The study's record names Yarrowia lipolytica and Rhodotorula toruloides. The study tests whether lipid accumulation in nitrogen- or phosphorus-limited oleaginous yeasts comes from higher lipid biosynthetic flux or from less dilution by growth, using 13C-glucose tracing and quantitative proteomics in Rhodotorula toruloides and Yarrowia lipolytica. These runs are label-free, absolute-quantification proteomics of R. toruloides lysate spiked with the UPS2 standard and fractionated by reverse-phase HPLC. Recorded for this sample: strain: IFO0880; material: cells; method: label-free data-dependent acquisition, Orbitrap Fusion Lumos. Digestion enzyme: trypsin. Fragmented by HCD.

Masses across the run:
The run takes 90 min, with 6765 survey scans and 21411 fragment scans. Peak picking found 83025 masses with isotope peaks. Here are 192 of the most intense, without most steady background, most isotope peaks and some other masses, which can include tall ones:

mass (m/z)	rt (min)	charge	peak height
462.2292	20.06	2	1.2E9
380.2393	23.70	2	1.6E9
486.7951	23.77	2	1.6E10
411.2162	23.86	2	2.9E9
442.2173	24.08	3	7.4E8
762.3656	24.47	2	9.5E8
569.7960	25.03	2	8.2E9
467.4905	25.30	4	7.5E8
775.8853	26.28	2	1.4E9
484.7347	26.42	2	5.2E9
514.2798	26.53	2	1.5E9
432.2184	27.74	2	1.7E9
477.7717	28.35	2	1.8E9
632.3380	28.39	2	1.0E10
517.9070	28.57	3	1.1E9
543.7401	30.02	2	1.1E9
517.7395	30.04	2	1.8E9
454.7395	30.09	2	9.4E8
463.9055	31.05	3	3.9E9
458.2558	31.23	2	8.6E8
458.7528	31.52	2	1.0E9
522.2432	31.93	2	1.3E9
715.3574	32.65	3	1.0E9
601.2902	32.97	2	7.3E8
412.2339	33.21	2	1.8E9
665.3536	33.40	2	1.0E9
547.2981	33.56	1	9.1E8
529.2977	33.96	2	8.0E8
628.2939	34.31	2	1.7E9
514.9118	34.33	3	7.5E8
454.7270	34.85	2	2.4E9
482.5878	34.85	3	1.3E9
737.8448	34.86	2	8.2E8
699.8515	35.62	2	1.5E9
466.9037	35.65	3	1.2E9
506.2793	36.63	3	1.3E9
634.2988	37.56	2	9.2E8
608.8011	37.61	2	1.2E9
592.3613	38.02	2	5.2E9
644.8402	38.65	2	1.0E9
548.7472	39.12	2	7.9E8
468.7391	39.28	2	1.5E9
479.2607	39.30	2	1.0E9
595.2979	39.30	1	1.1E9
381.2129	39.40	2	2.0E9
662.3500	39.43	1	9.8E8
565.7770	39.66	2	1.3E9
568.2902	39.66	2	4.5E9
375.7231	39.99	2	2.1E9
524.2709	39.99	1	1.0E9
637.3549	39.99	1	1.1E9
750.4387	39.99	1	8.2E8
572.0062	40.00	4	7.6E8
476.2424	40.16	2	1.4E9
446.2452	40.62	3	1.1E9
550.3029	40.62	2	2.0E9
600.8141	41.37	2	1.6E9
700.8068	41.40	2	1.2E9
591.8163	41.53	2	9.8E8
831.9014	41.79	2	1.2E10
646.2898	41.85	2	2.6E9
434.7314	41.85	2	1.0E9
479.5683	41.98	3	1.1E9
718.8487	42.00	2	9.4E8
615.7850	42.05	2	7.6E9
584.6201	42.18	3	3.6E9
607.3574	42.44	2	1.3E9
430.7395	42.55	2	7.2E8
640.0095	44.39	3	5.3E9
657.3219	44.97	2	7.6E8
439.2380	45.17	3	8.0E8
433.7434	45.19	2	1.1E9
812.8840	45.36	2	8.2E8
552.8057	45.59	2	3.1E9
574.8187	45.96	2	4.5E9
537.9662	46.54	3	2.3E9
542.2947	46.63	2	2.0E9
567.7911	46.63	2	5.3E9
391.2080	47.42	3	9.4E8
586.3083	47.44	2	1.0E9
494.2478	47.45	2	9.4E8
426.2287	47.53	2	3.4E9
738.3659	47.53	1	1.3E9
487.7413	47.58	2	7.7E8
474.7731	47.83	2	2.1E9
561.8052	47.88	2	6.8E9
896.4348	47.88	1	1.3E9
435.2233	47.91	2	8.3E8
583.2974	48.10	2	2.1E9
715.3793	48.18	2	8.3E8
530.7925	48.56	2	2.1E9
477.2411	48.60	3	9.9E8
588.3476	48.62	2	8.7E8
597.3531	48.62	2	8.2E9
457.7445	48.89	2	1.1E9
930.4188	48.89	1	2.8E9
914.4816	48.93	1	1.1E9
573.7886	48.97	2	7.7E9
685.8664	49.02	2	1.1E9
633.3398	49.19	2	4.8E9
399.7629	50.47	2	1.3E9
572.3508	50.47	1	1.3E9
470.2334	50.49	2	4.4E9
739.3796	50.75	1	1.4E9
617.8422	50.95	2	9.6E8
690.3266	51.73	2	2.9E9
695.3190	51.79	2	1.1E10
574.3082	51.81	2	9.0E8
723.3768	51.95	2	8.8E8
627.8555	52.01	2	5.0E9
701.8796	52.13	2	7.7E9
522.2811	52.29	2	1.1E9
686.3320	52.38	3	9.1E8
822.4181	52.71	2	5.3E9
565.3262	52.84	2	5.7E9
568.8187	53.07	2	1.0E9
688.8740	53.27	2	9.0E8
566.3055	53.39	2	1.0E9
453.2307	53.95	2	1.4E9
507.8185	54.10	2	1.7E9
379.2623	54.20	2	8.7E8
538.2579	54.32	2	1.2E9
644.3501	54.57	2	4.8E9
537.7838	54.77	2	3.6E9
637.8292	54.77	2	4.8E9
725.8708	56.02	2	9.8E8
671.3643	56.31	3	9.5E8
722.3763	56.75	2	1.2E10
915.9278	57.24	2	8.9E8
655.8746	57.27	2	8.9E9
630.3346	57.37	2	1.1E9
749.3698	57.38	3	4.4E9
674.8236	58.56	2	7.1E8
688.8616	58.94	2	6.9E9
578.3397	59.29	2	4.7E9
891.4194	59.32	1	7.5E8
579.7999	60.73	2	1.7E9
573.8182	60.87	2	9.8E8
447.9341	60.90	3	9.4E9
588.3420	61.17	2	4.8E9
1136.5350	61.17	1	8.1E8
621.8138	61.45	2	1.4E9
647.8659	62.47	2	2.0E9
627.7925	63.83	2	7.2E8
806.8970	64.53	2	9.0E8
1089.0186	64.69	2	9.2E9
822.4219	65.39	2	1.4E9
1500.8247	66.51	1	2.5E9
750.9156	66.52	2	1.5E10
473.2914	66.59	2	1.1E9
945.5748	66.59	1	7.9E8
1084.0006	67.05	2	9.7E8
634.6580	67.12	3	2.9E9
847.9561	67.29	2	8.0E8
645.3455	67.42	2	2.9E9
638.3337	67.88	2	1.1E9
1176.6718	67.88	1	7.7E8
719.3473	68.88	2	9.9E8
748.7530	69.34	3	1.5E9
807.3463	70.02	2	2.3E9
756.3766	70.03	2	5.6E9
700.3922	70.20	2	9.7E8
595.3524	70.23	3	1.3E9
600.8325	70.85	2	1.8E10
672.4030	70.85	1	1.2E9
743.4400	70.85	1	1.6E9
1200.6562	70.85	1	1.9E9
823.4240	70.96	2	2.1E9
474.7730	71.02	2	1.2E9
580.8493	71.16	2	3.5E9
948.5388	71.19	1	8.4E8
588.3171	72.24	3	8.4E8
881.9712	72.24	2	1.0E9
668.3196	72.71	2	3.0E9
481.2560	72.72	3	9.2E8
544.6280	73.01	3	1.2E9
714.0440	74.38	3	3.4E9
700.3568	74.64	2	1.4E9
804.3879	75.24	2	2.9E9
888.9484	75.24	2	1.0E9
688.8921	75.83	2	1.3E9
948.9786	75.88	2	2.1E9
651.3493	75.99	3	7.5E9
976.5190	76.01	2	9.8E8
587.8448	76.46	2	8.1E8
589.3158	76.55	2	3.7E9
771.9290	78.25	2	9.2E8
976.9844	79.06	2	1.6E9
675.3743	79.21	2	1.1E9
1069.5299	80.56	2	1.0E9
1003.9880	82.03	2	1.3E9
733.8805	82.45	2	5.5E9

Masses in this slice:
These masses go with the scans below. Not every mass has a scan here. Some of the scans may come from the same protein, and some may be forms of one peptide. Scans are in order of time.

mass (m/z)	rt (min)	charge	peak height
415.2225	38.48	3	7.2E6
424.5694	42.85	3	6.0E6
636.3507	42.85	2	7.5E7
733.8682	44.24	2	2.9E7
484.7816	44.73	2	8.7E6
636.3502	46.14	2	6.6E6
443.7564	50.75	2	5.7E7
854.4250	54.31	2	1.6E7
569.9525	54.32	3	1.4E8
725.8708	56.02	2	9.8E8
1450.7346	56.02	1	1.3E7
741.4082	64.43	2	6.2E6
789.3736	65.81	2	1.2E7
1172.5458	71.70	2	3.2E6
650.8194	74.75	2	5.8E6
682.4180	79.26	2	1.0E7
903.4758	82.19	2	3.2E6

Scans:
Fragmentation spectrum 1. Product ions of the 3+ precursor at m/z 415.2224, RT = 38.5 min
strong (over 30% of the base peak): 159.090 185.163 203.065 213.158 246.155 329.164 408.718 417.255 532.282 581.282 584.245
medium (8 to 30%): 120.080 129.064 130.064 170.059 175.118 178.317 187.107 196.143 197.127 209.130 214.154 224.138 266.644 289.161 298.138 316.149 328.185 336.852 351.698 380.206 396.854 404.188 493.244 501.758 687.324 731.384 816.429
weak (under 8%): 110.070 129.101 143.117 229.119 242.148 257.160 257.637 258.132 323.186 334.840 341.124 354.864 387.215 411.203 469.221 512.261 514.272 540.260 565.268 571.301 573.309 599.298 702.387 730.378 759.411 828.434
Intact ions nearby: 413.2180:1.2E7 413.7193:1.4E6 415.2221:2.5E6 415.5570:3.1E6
Labelled peaks:
* 129.101 = y1-H2O+
* 159.090 = W immonium
* 209.130 = y4++
* 214.154 = a2+
* 224.138 = b2-H2O+
* 229.119 = internal LD
* 242.148 = b2+
* 257.637 = y5-H2O++
* 258.132 = y5-NH3++
* 266.644 = y5++
* 323.186 = y6++
* 334.840 = y10+++
* 351.698 = y7++
* 380.206 = y8++
* 408.718 = y9++
* 411.203 = b3-NH3+
* 417.255 = y4+
* 493.244 = y10-NH3++
* 501.758 = y10++
* 514.272 = y5-H2O+
* 532.282 = y5+
* 581.282 = b6-H2O+
* 599.298 = b6+
* 702.387 = y7+
* 759.411 = y8+
* 816.429 = y9+
Putative peptide: QIWGGGLDGGRK
Chance of being right: 0.99
Next best: none close
From: RHTO0S11e06282g1_1 (RHTO0S_11e06282g, A0A061B7M6)

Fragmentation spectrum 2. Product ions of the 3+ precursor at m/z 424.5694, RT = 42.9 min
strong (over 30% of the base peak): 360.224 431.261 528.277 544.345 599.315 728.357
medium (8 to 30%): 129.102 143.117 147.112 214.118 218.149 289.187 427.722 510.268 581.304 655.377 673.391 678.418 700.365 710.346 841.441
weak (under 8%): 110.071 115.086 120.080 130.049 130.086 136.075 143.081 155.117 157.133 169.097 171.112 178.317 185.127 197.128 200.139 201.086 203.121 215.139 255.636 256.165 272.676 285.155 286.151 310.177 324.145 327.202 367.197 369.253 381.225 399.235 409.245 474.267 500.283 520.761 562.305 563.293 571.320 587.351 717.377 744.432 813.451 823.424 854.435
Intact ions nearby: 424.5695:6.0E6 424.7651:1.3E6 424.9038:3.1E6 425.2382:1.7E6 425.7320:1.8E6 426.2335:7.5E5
Labelled peaks:
* 115.086 = internal AA-CO
* 129.102 = y1-H2O+
* 130.086 = y1-NH3+
* 143.081 = internal AA
* 147.112 = y1+
* 157.133 = internal LA-CO
* 185.127 = internal LA
* 200.139 = y2-H2O+
* 201.086 = internal EA
* 214.118 = internal AAA
* 218.149 = y2+
* 255.636 = b4-H2O++
* 256.165 = internal LAA
* 272.676 = y6++
* 285.155 = internal AAAA
* 286.151 = b2+
* 289.187 = y3+
* 327.202 = internal LAAA
* 360.224 = y4+
* 381.225 = b3-H2O+
* 399.235 = b3+
* 431.261 = y5+
* 500.283 = a4+
* 510.268 = b4-H2O+
* 528.277 = b4+
* 544.345 = y6+
* 563.293 = b11++
* 571.320 = a5+
* 581.304 = b5-H2O+
* 599.315 = b5+
* 655.377 = y7-H2O+
* 673.391 = y7+
* 700.365 = a6+
* 710.346 = b6-H2O+
* 728.357 = b6+
* 744.432 = y8+
* 813.451 = a7+
* 823.424 = b7-H2O+
* 841.441 = b7+
Putative peptide: ERLEAELAAAAK
Chance of being right: 0.99
Next best: none close
From: Mitochondrial import inner membrane translocase subunit TIM16 (Rt10032_c11g4414, A0A511KJ32)

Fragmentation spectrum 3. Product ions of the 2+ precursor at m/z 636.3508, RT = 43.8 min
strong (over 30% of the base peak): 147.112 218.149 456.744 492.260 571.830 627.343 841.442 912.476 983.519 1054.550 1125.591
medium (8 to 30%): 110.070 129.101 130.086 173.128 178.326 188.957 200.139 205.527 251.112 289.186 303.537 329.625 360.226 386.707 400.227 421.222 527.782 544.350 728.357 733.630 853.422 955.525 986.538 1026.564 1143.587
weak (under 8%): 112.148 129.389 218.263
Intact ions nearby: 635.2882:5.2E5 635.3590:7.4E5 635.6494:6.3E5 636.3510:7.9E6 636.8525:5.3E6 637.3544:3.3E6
The same neutral mass as scan 2, at another charge. Recurring here: scan 2's b6+, b7+, y1+, y2+, y3+, y4+ and y6+.
Labelled peaks:
* 129.101 = y1-H2O+
* 130.086 = y1-NH3+
* 147.112 = y1+
* 200.139 = y2-H2O+
* 218.149 = y2+
* 289.186 = y3+
* 360.226 = y4+
* 421.222 = b7++
* 456.744 = b8++
* 492.260 = b9++
* 527.782 = b10++
* 544.350 = y6+
* 571.830 = y11++
* 627.343 = precursor-H2O++
* 728.357 = b6+
* 841.442 = b7+
* 912.476 = b8+
* 955.525 = a9+
* 983.519 = b9+
* 986.538 = y10+
* 1026.564 = a10+
* 1054.550 = b10+
* 1125.591 = b11+
Putative peptide: ERLEAELAAAAK
Chance of being right: 0.99
Next best: none close
From: Mitochondrial import inner membrane translocase subunit TIM16 (Rt10032_c11g4414, A0A511KJ32)

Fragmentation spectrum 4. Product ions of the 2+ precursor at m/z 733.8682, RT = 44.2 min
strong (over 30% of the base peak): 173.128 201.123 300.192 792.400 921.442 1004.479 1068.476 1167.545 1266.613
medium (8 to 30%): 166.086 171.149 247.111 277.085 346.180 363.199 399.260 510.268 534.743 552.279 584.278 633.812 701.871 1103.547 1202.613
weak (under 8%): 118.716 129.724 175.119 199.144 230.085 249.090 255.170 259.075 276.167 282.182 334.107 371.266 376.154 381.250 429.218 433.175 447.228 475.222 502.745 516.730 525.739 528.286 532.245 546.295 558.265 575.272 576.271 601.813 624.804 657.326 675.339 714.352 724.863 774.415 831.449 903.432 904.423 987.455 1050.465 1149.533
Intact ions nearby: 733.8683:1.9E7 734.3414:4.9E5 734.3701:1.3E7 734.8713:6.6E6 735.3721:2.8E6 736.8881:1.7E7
Labelled peaks:
* 171.149 = internal VV-CO
* 173.128 = a2+
* 175.119 = y1+
* 199.144 = internal VV
* 201.123 = b2+
* 247.111 = internal VM[Oxidation]
* 249.090 = internal M[Oxidation]E-CO
* 259.075 = internal M[Oxidation]E-H2O
* 276.167 = y2+
* 277.085 = internal M[Oxidation]E
* 282.182 = b3-H2O+
* 300.192 = b3+
* 334.107 = internal M[Oxidation]EG
* 346.180 = internal VVM[Oxidation]
* 363.199 = y3+
* 371.266 = a4+
* 376.154 = internal VM[Oxidation]E
* 381.250 = b4-H2O+
* 399.260 = b4+
* 433.175 = internal VM[Oxidation]EG
* 475.222 = internal VVM[Oxidation]E
* 502.745 = y9-CH4SO++
* 510.268 = y4+
* 525.739 = y9-H2O++
* 528.286 = b5-H2O+
* 534.743 = y9++
* 546.295 = b5+
* 552.279 = y10-CH4SO++
* 575.272 = y10-H2O++
* 584.278 = y10++
* 601.813 = y11-CH4SO++
* 624.804 = y11-H2O++
* 633.812 = y11++
* 657.326 = b6-H2O+
* 675.339 = b6+
* 701.871 = precursor-CH4SO++
* 714.352 = b7-H2O+
* 724.863 = precursor-H2O++
* 792.400 = y7+
* 903.432 = y8-H2O+
* 904.423 = y8-NH3+
* 921.442 = y8+
* 1004.479 = y9-CH4SO+
* 1050.465 = y9-H2O+
* 1068.476 = y9+
* 1103.547 = y10-CH4SO+
* 1149.533 = y10-H2O+
* 1167.545 = y10+
* 1202.613 = y11-CH4SO+
* 1266.613 = y11+
Putative peptide: TVVVM[Oxidation]EGPQFSTR
Chance of being right: 0.99
Next best: none close
From: S-methyl-5'-thioadenosine phosphorylase (RHTO0S_23e02234g, A0A061BQ41)

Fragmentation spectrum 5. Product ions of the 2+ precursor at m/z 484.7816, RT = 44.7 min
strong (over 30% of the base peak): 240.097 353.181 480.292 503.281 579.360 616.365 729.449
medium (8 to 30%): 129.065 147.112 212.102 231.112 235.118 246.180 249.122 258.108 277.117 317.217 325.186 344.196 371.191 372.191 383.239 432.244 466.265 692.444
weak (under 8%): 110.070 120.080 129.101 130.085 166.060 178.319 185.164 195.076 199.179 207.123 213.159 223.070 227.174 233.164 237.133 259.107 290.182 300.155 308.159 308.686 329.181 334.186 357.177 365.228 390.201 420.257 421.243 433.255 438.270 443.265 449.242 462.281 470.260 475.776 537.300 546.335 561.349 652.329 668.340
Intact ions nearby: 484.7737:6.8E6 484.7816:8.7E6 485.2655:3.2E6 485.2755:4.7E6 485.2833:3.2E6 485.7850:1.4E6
Labelled peaks:
* 110.070 = H immonium
* 120.080 = F immonium
* 129.101 = y1-H2O+
* 130.085 = y1-NH3+
* 147.112 = y1+
* 246.180 = y2+
* 249.122 = a2+
* 259.107 = b2-H2O+
* 277.117 = b2+
* 290.182 = y5++
* 334.186 = internal VPH
* 365.228 = y3-H2O+
* 372.191 = b3-H2O+
* 383.239 = y3+
* 390.201 = b3+
* 420.257 = y7++
* 433.255 = internal VPHV
* 462.281 = y4-H2O+
* 475.776 = precursor-H2O++
* 480.292 = y4+
* 579.360 = y5+
* 692.444 = y6+
Putative peptide: EFIVPHVK
Chance of being right: 0.99
Next best: none close
From: S-methyl-5'-thioadenosine phosphorylase (RHTO0S_23e02234g, A0A061BQ41)

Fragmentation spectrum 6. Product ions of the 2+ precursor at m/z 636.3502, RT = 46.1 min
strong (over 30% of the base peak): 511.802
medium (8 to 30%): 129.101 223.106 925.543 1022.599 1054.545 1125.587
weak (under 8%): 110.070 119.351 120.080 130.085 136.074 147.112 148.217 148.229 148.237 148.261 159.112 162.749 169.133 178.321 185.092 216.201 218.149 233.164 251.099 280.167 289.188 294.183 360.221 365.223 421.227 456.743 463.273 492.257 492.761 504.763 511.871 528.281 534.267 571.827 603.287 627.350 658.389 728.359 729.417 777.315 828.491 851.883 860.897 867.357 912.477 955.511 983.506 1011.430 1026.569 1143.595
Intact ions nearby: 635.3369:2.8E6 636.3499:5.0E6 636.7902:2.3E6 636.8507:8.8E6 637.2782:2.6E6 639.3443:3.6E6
Same neutral mass as scan 2, at another charge, but 3 min later. Shared peaks include scan 2's b4+, b6+, y1+, y2+, y3+ and y4+.
Labelled peaks:
* 129.101 = y1-H2O+
* 130.085 = y1-NH3+
* 147.112 = y1+
* 218.149 = y2+
* 289.188 = y3+
* 360.221 = y4+
* 421.227 = b7++
* 456.743 = b8++
* 492.257 = b9++
* 492.761 = b9++ isotope
* 528.281 = b4+
* 571.827 = y11++
* 627.350 = precursor-H2O++
* 728.359 = b6+
* 912.477 = b8+
* 955.511 = a9+
* 983.506 = b9+
* 1054.545 = b10+
* 1125.587 = b11+
Putative peptide: ERLEAELAAAAK
Chance of being right: 0.99
Next best: none close
From: Mitochondrial import inner membrane translocase subunit TIM16 (Rt10032_c11g4414, A0A511KJ32)

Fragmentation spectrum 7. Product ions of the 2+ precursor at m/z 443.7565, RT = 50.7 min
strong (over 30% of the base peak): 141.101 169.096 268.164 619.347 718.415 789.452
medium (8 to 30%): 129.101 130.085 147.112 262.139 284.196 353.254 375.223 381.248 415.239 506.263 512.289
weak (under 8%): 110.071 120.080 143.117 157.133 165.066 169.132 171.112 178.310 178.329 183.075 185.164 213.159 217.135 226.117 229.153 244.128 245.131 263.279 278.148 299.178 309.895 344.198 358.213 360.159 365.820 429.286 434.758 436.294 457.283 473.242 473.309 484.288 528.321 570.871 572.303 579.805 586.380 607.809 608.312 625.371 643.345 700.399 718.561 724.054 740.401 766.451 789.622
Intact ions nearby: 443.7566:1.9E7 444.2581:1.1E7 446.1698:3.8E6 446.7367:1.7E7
Labelled peaks:
* 129.101 = y1-H2O+
* 130.085 = y1-NH3+
* 141.101 = a2+
* 143.117 = internal AV-CO
* 147.112 = y1+
* 169.096 = b2+
* 171.112 = internal AV
* 185.164 = internal VL-CO
* 213.159 = internal VL
* 217.135 = internal LM-CO
* 244.128 = y2-H2O+
* 245.131 = internal LM
* 262.139 = y2+
* 268.164 = b3+
* 284.196 = internal AVL
* 344.198 = internal VLM
* 353.254 = a4+
* 358.213 = internal LML
* 360.159 = internal MLD
* 375.223 = y3+
* 381.248 = b4+
* 415.239 = internal AVLM
* 457.283 = internal VLML
* 473.242 = internal LMLD
* 506.263 = y4+
* 512.289 = b5+
* 619.347 = y5+
* 625.371 = b6+
* 700.399 = y6-H2O+
* 718.415 = y6+
* 740.401 = b7+
* 789.452 = y7+
Putative peptide: PAVLMLDK
Chance of being right: 0.99
Next best: none close
From: 2-hydroxyacid dehydrogenase (Rt10032_c03g1472, A0A511KBW5)

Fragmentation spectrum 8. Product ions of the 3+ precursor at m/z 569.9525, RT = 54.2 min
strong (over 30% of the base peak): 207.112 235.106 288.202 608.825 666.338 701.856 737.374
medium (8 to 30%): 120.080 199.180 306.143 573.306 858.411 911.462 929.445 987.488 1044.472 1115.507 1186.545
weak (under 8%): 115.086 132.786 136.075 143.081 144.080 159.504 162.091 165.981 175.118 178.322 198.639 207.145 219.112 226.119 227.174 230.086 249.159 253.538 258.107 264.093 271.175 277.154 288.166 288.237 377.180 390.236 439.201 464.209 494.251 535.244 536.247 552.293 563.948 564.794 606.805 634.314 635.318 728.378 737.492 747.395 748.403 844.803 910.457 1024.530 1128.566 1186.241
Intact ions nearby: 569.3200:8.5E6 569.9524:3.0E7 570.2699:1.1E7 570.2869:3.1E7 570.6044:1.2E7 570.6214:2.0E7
Labelled peaks:
* 115.086 = internal AA-CO
* 120.080 = F immonium
* 143.081 = internal AA
* 175.118 = y1+
* 207.112 = a2+
* 219.112 = internal FA
* 235.106 = b2+
* 258.107 = internal AAD
* 271.175 = y2-NH3+
* 277.154 = y5-H2O++
* 288.202 = y2+
* 306.143 = b3+
* 377.180 = b4+
* 563.948 = precursor-H2O+++
* 564.794 = y10-NH3++
* 573.306 = y10++
* 608.825 = y11++
* 666.338 = y12++
* 701.856 = y13++
* 737.374 = y14++
* 1128.566 = y10-NH3+
Putative peptide: SFAADAPSSFRPADLR
Chance of being right: 0.90
Next best: none close
From: RHTO0S11e06282g1_1 (RHTO0S_11e06282g, A0A061B7M6)
Probably co-isolated: ILYIVASSDR/2 at m/z 568.82, with b2+ 227.174, b3+ 390.236, y4+ 464.209, y5+ 535.244, y6+ 634.314, y7+ 747.395, y8+ 910.457

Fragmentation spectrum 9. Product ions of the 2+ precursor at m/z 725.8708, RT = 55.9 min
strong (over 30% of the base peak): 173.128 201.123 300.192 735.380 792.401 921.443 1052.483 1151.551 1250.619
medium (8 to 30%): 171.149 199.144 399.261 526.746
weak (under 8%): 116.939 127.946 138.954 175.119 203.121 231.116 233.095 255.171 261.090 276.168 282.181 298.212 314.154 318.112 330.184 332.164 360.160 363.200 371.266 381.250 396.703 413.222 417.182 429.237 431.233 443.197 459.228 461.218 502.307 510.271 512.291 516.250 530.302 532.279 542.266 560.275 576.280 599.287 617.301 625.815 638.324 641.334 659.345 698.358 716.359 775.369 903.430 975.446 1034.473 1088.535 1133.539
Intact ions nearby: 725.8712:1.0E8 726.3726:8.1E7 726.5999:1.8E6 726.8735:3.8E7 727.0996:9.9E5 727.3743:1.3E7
Compared with scan 4, the neutral mass is about 15.99 Da lighter. Shared peaks include that scan's b3+, b4+, y1+, y2+, y3+, y4+, y7+ and y8+. Shifted by that mass, divided by the ion's charge: scan 4's b5+ to 530.302, b6+ to 659.345, y9+ to 1052.483, y9++ to 526.746, y10+ to 1151.551.
Labelled peaks:
* 171.149 = internal VV-CO
* 173.128 = a2+
* 175.119 = y1+
* 199.144 = internal VV
* 201.123 = b2+
* 203.121 = internal VM-CO
* 231.116 = internal VM
* 233.095 = internal ME-CO
* 261.090 = internal ME
* 276.168 = y2+
* 282.181 = b3-H2O+
* 298.212 = internal VVV
* 300.192 = b3+
* 318.112 = internal MEG
* 330.184 = internal VVM
* 360.160 = internal VME
* 363.200 = y3+
* 371.266 = a4+
* 381.250 = b4-H2O+
* 396.703 = y7++
* 399.261 = b4+
* 417.182 = internal VMEG
* 459.228 = internal VVME
* 502.307 = a5+
* 510.271 = y4+
* 512.291 = b5-H2O+
* 526.746 = y9++
* 530.302 = b5+
* 576.280 = y10++
* 617.301 = y11-NH3++
* 625.815 = y11++
* 638.324 = y5+
* 641.334 = b6-H2O+
* 659.345 = b6+
* 698.358 = b7-H2O+
* 716.359 = b7+
* 735.380 = y6+
* 775.369 = y7-NH3+
* 792.401 = y7+
* 903.430 = y8-H2O+
* 921.443 = y8+
* 1034.473 = y9-H2O+
* 1052.483 = y9+
* 1088.535 = b10+
* 1133.539 = y10-H2O+
* 1151.551 = y10+
* 1250.619 = y11+
Putative peptide: TVVVMEGPQFSTR
Chance of being right: 0.99
Next best: none close
From: S-methyl-5'-thioadenosine phosphorylase (RHTO0S_23e02234g, A0A061BQ41)

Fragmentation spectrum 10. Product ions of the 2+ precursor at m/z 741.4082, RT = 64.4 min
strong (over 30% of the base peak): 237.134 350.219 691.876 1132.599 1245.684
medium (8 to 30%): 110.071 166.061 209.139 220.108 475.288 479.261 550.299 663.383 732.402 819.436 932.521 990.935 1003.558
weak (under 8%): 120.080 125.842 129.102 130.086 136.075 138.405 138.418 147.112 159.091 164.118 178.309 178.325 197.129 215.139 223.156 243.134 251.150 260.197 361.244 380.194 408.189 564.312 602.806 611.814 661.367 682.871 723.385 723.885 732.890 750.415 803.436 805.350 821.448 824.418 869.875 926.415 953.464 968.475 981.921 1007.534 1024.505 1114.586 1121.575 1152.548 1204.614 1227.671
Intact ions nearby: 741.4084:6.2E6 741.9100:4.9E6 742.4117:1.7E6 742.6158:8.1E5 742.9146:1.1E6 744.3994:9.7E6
Labelled peaks:
* 110.071 = H immonium
* 129.102 = y1-H2O+
* 130.086 = y1-NH3+
* 147.112 = y1+
* 159.091 = W immonium
* 197.129 = internal TI-H2O
* 209.139 = a2+
* 215.139 = internal TI
* 223.156 = internal HL-CO
* 237.134 = b2+
* 243.134 = internal LE
* 251.150 = internal HL
* 260.197 = y2+
* 350.219 = b3+
* 361.244 = y3+
* 380.194 = internal HLE
* 475.288 = y4+
* 479.261 = b4+
* 550.299 = b5+
* 602.806 = b11-H2O++
* 611.814 = b11++
* 661.367 = y5+
* 663.383 = b6+
* 682.871 = y12-H2O++
* 691.876 = y12++
* 732.402 = y6+
* 732.890 = precursor-NH3++
* 750.415 = b7+
* 803.436 = b8-H2O+
* 819.436 = y7+
* 821.448 = b8+
* 932.521 = y8+
* 1003.558 = y9+
* 1007.534 = b9+
* 1114.586 = y10-H2O+
* 1121.575 = b10+
* 1132.599 = y10+
* 1204.614 = b11-H2O+
* 1227.671 = y11-H2O+
* 1245.684 = y11+
Putative peptide: VHLEALSAWNTIK
Chance of being right: 0.99
Next best: none close
From: RHTO0S11e06282g1_1 (RHTO0S_11e06282g, A0A061B7M6)

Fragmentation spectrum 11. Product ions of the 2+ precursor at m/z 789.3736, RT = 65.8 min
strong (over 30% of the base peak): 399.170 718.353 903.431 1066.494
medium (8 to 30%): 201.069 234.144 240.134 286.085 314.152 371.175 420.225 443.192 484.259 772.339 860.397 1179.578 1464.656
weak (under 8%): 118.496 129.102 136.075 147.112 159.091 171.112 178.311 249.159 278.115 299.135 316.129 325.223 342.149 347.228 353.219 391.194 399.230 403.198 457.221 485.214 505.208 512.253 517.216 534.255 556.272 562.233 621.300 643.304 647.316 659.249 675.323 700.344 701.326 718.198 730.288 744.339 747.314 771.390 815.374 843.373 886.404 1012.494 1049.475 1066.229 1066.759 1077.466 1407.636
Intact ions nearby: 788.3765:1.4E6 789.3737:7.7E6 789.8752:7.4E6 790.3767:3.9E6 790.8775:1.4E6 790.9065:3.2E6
Labelled peaks:
* 129.102 = y1-H2O+
* 136.075 = Y immonium
* 147.112 = y1+
* 159.091 = W immonium
* 171.112 = b2+
* 234.144 = y2+
* 278.115 = internal YN
* 286.085 = internal GC[Nethylmaleimide]
* 299.135 = internal PSN
* 314.152 = internal C[Nethylmaleimide]I-CO
* 342.149 = internal C[Nethylmaleimide]I
* 371.175 = a3+
* 391.194 = internal IYN
* 399.170 = b3+
* 403.198 = y3-NH3+
* 420.225 = y3+
* 484.259 = a4+
* 485.214 = internal PSNW
* 505.208 = internal C[Nethylmaleimide]IY
* 512.253 = b4+
* 562.233 = internal GC[Nethylmaleimide]IY
* 621.300 = y5+
* 675.323 = b5+
* 700.344 = y6-H2O+
* 701.326 = y6-NH3+
* 718.353 = y6+
* 772.339 = b6-NH3+
* 843.373 = b7-NH3+
* 860.397 = b7+
* 886.404 = y8-NH3+
* 903.431 = y8+
* 1049.475 = y9-NH3+
* 1066.494 = y9+
* 1179.578 = y10+
* 1407.636 = y11+
* 1464.656 = y12+
Putative peptide: IGC[Nethylmaleimide]IYNAPSNWSK
Chance of being right: 0.99
Next best: none close
From: Macrofage activating glycoprotein (AAT19DRAFT_11470, A0A2S9ZWV8)

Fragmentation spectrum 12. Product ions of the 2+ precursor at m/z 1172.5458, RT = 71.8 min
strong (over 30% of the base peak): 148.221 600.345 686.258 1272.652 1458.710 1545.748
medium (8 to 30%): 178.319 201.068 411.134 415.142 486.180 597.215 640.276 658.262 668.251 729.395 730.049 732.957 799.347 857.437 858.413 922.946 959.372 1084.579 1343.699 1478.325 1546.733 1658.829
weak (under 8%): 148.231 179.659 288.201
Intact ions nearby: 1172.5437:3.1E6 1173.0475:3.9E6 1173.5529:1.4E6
Labelled peaks:
* 288.201 = y2+
* 411.134 = b3-H2O+
* 415.142 = internal C[Nethylmaleimide]W
* 486.180 = internal AC[Nethylmaleimide]W
* 597.215 = b4-H2O+
* 600.345 = y5+
* 658.262 = a5+
* 668.251 = b5-H2O+
* 686.258 = b5+
* 729.395 = y6+
* 799.347 = b6+
* 857.437 = y7+
* 1084.579 = y10+
* 1272.652 = y12+
* 1343.699 = y13+
* 1458.710 = y14+
* 1545.748 = y15+
* 1658.829 = y16+
Putative peptide: EAC[Nethylmaleimide]WAISN[Deamidated]ATSGGLQEPSQIR
Chance of being right: 0.99
Next best: none close
From: Importin subunit alpha (FGENESH: predicted gene_4.230, A0A0K3CCF3)

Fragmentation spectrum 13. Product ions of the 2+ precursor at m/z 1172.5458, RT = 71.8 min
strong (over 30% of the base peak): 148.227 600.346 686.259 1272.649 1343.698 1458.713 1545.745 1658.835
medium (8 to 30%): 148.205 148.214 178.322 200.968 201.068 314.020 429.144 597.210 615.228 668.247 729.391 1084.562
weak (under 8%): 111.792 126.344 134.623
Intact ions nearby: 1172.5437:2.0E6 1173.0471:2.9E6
The same precursor as scan 12 and at about the same time. The peaks in common include that scan's y5+, y6+, y10+, y12+, y13+, y14+, y15+ and y16+.
Labelled peaks:
* 429.144 = b3+
* 597.210 = b4-H2O+
* 600.346 = y5+
* 615.228 = b4+
* 668.247 = b5-H2O+
* 686.259 = b5+
* 729.391 = y6+
* 1084.562 = y10+
* 1272.649 = y12+
* 1343.698 = y13+
* 1458.713 = y14+
* 1545.745 = y15+
* 1658.835 = y16+
Putative peptide: EAC[Nethylmaleimide]WAISN[Deamidated]ATSGGLQEPSQIR
Chance of being right: 0.99
Next best: none close
From: Importin subunit alpha (FGENESH: predicted gene_4.230, A0A0K3CCF3)

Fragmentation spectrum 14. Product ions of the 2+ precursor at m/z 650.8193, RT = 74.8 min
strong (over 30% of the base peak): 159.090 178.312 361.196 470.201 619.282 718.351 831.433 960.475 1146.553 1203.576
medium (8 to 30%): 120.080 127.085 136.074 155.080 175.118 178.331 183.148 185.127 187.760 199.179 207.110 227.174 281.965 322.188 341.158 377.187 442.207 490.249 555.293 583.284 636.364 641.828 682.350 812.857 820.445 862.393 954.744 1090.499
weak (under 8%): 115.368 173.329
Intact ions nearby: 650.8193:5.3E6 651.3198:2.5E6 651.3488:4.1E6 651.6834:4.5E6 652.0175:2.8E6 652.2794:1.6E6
Labelled peaks:
* 127.085 = a2+
* 155.080 = b2+
* 159.090 = W immonium
* 175.118 = y1+
* 341.158 = b3+
* 361.196 = y2+
* 442.207 = a4+
* 470.201 = b4+
* 555.293 = a5+
* 583.284 = b5+
* 619.282 = y4+
* 682.350 = b6+
* 718.351 = y5+
* 831.433 = y6+
* 960.475 = y7+
* 1146.553 = y8+
* 1203.576 = y9+
Putative peptide: PGWEIVEEWR
Chance of being right: 0.99
Next best: none close
From: Ubiquitin-like modifier-activating enzyme ATG7 (FGENESH: predicted gene_18.118, A0A0K3CW82)

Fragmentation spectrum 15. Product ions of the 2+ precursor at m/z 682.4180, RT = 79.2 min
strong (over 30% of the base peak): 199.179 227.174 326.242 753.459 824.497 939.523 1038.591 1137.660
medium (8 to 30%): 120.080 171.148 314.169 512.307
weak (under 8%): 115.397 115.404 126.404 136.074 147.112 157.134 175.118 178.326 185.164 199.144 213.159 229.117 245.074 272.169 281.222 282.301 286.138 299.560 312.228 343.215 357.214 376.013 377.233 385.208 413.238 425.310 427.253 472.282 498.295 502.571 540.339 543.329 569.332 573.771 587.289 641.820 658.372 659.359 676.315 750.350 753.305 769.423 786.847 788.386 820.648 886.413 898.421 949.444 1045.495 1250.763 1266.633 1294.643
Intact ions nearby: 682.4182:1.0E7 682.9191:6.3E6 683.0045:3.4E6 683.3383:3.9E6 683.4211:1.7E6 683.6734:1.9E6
Labelled peaks:
* 171.148 = internal VV-CO
* 175.118 = y1+
* 185.164 = internal LV-CO
* 199.144 = internal VV
* 199.179 = a2+
* 213.159 = internal LV
* 227.174 = b2+
* 272.169 = y2+
* 286.138 = internal VDA
* 312.228 = internal LVV
* 314.169 = internal VVD
* 326.242 = b3+
* 377.233 = y7++
* 385.208 = internal VVDA
* 425.310 = b4+
* 427.253 = internal LVVD
* 472.282 = y4+
* 540.339 = b5+
* 543.329 = y5+
* 569.332 = y11++
* 753.459 = y7+
* 824.497 = y8+
* 939.523 = y9+
* 1038.591 = y10+
* 1137.660 = y11+
Putative peptide: ILVVDAPLASLPR
Chance of being right: 0.99
Next best: none close
From: DNA repair protein RAD14 (Rt10032_c07g3259, A0A511KFV5)

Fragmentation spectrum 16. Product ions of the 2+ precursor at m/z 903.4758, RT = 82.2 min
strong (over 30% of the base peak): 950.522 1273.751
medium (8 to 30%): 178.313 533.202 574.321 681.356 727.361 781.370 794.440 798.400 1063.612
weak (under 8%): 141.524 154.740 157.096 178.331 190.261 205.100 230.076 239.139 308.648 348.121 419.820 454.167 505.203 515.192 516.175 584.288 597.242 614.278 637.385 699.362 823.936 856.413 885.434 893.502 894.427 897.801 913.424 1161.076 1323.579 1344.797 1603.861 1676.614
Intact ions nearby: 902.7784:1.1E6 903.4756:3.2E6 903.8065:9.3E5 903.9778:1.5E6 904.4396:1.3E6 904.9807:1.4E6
Labelled peaks:
* 157.096 = internal GV
* 205.100 = a2+
* 230.076 = internal DN
* 348.121 = b3+
* 515.192 = b5-H2O+
* 516.175 = b5-NH3+
* 533.202 = b5+
* 637.385 = y13++
* 681.356 = y7+
* 794.440 = y8+
* 856.413 = b8+
* 893.502 = y9+
* 950.522 = y10+
* 1063.612 = y11+
* 1273.751 = y13+
* 1344.797 = y14+
Putative peptide: TMDNAPLIGVIGGSGLYK
Chance of being right: 0.90
Next best: none close
From: S-methyl-5'-thioadenosine phosphorylase (RHTO0S_23e02234g, A0A061BQ41)

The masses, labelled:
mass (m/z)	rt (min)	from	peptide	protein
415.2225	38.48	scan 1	QIWGGGLDGGRK	RHTO0S11e06282g1_1 (A0A061B7M6)
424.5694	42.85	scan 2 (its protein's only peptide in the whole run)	ERLEAELAAAAK	Mitochondrial import inner membrane translocase subunit TIM16 (A0A511KJ32) (rests on one peptide)
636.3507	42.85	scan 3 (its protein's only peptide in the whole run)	ERLEAELAAAAK	Mitochondrial import inner membrane translocase subunit TIM16 (A0A511KJ32) (rests on one peptide)
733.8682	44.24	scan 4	TVVVM[Oxidation]EGPQFSTR	S-methyl-5'-thioadenosine phosphorylase (A0A061BQ41)
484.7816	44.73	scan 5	EFIVPHVK	S-methyl-5'-thioadenosine phosphorylase (A0A061BQ41)
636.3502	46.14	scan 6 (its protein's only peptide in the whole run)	ERLEAELAAAAK	Mitochondrial import inner membrane translocase subunit TIM16 (A0A511KJ32) (rests on one peptide)
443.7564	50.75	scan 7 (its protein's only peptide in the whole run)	PAVLMLDK	2-hydroxyacid dehydrogenase (A0A511KBW5) (rests on one peptide)
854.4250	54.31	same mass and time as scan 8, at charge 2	SFAADAPSSFRPADLR	RHTO0S11e06282g1_1 (A0A061B7M6)
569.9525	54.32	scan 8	SFAADAPSSFRPADLR	RHTO0S11e06282g1_1 (A0A061B7M6)
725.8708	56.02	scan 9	TVVVMEGPQFSTR	S-methyl-5'-thioadenosine phosphorylase (A0A061BQ41)
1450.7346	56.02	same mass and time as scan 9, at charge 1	TVVVMEGPQFSTR	S-methyl-5'-thioadenosine phosphorylase (A0A061BQ41)
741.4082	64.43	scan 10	VHLEALSAWNTIK	RHTO0S11e06282g1_1 (A0A061B7M6)
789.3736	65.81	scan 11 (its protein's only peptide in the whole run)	IGC[Nethylmaleimide]IYNAPSNWSK	Macrofage activating glycoprotein (A0A2S9ZWV8) (rests on one peptide)
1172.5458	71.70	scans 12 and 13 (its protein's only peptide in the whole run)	EAC[Nethylmaleimide]WAISN[Deamidated]ATSGGLQEPSQIR	Importin subunit alpha (A0A0K3CCF3) (rests on one peptide)
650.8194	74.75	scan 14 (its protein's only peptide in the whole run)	PGWEIVEEWR	Ubiquitin-like modifier-activating enzyme ATG7 (A0A0K3CW82) (rests on one peptide)
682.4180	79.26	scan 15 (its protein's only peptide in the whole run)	ILVVDAPLASLPR	DNA repair protein RAD14 (A0A511KFV5) (rests on one peptide)
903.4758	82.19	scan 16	TMDNAPLIGVIGGSGLYK	S-methyl-5'-thioadenosine phosphorylase (A0A061BQ41)

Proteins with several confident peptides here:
- Scans 1, 8 and 10: 3 peptides of RHTO0S11e06282g1_1 (RHTO0S_11e06282g, A0A061B7M6). These scans cover residues 19-34, 372-384 and 458-469 of its 473 residues.
- Scans 4, 5, 9 and 16: 3 peptides of S-methyl-5'-thioadenosine phosphorylase (RHTO0S_23e02234g, A0A061BQ41). These scans cover residues 10-27, 155-162 and 185-197 of its 354 residues.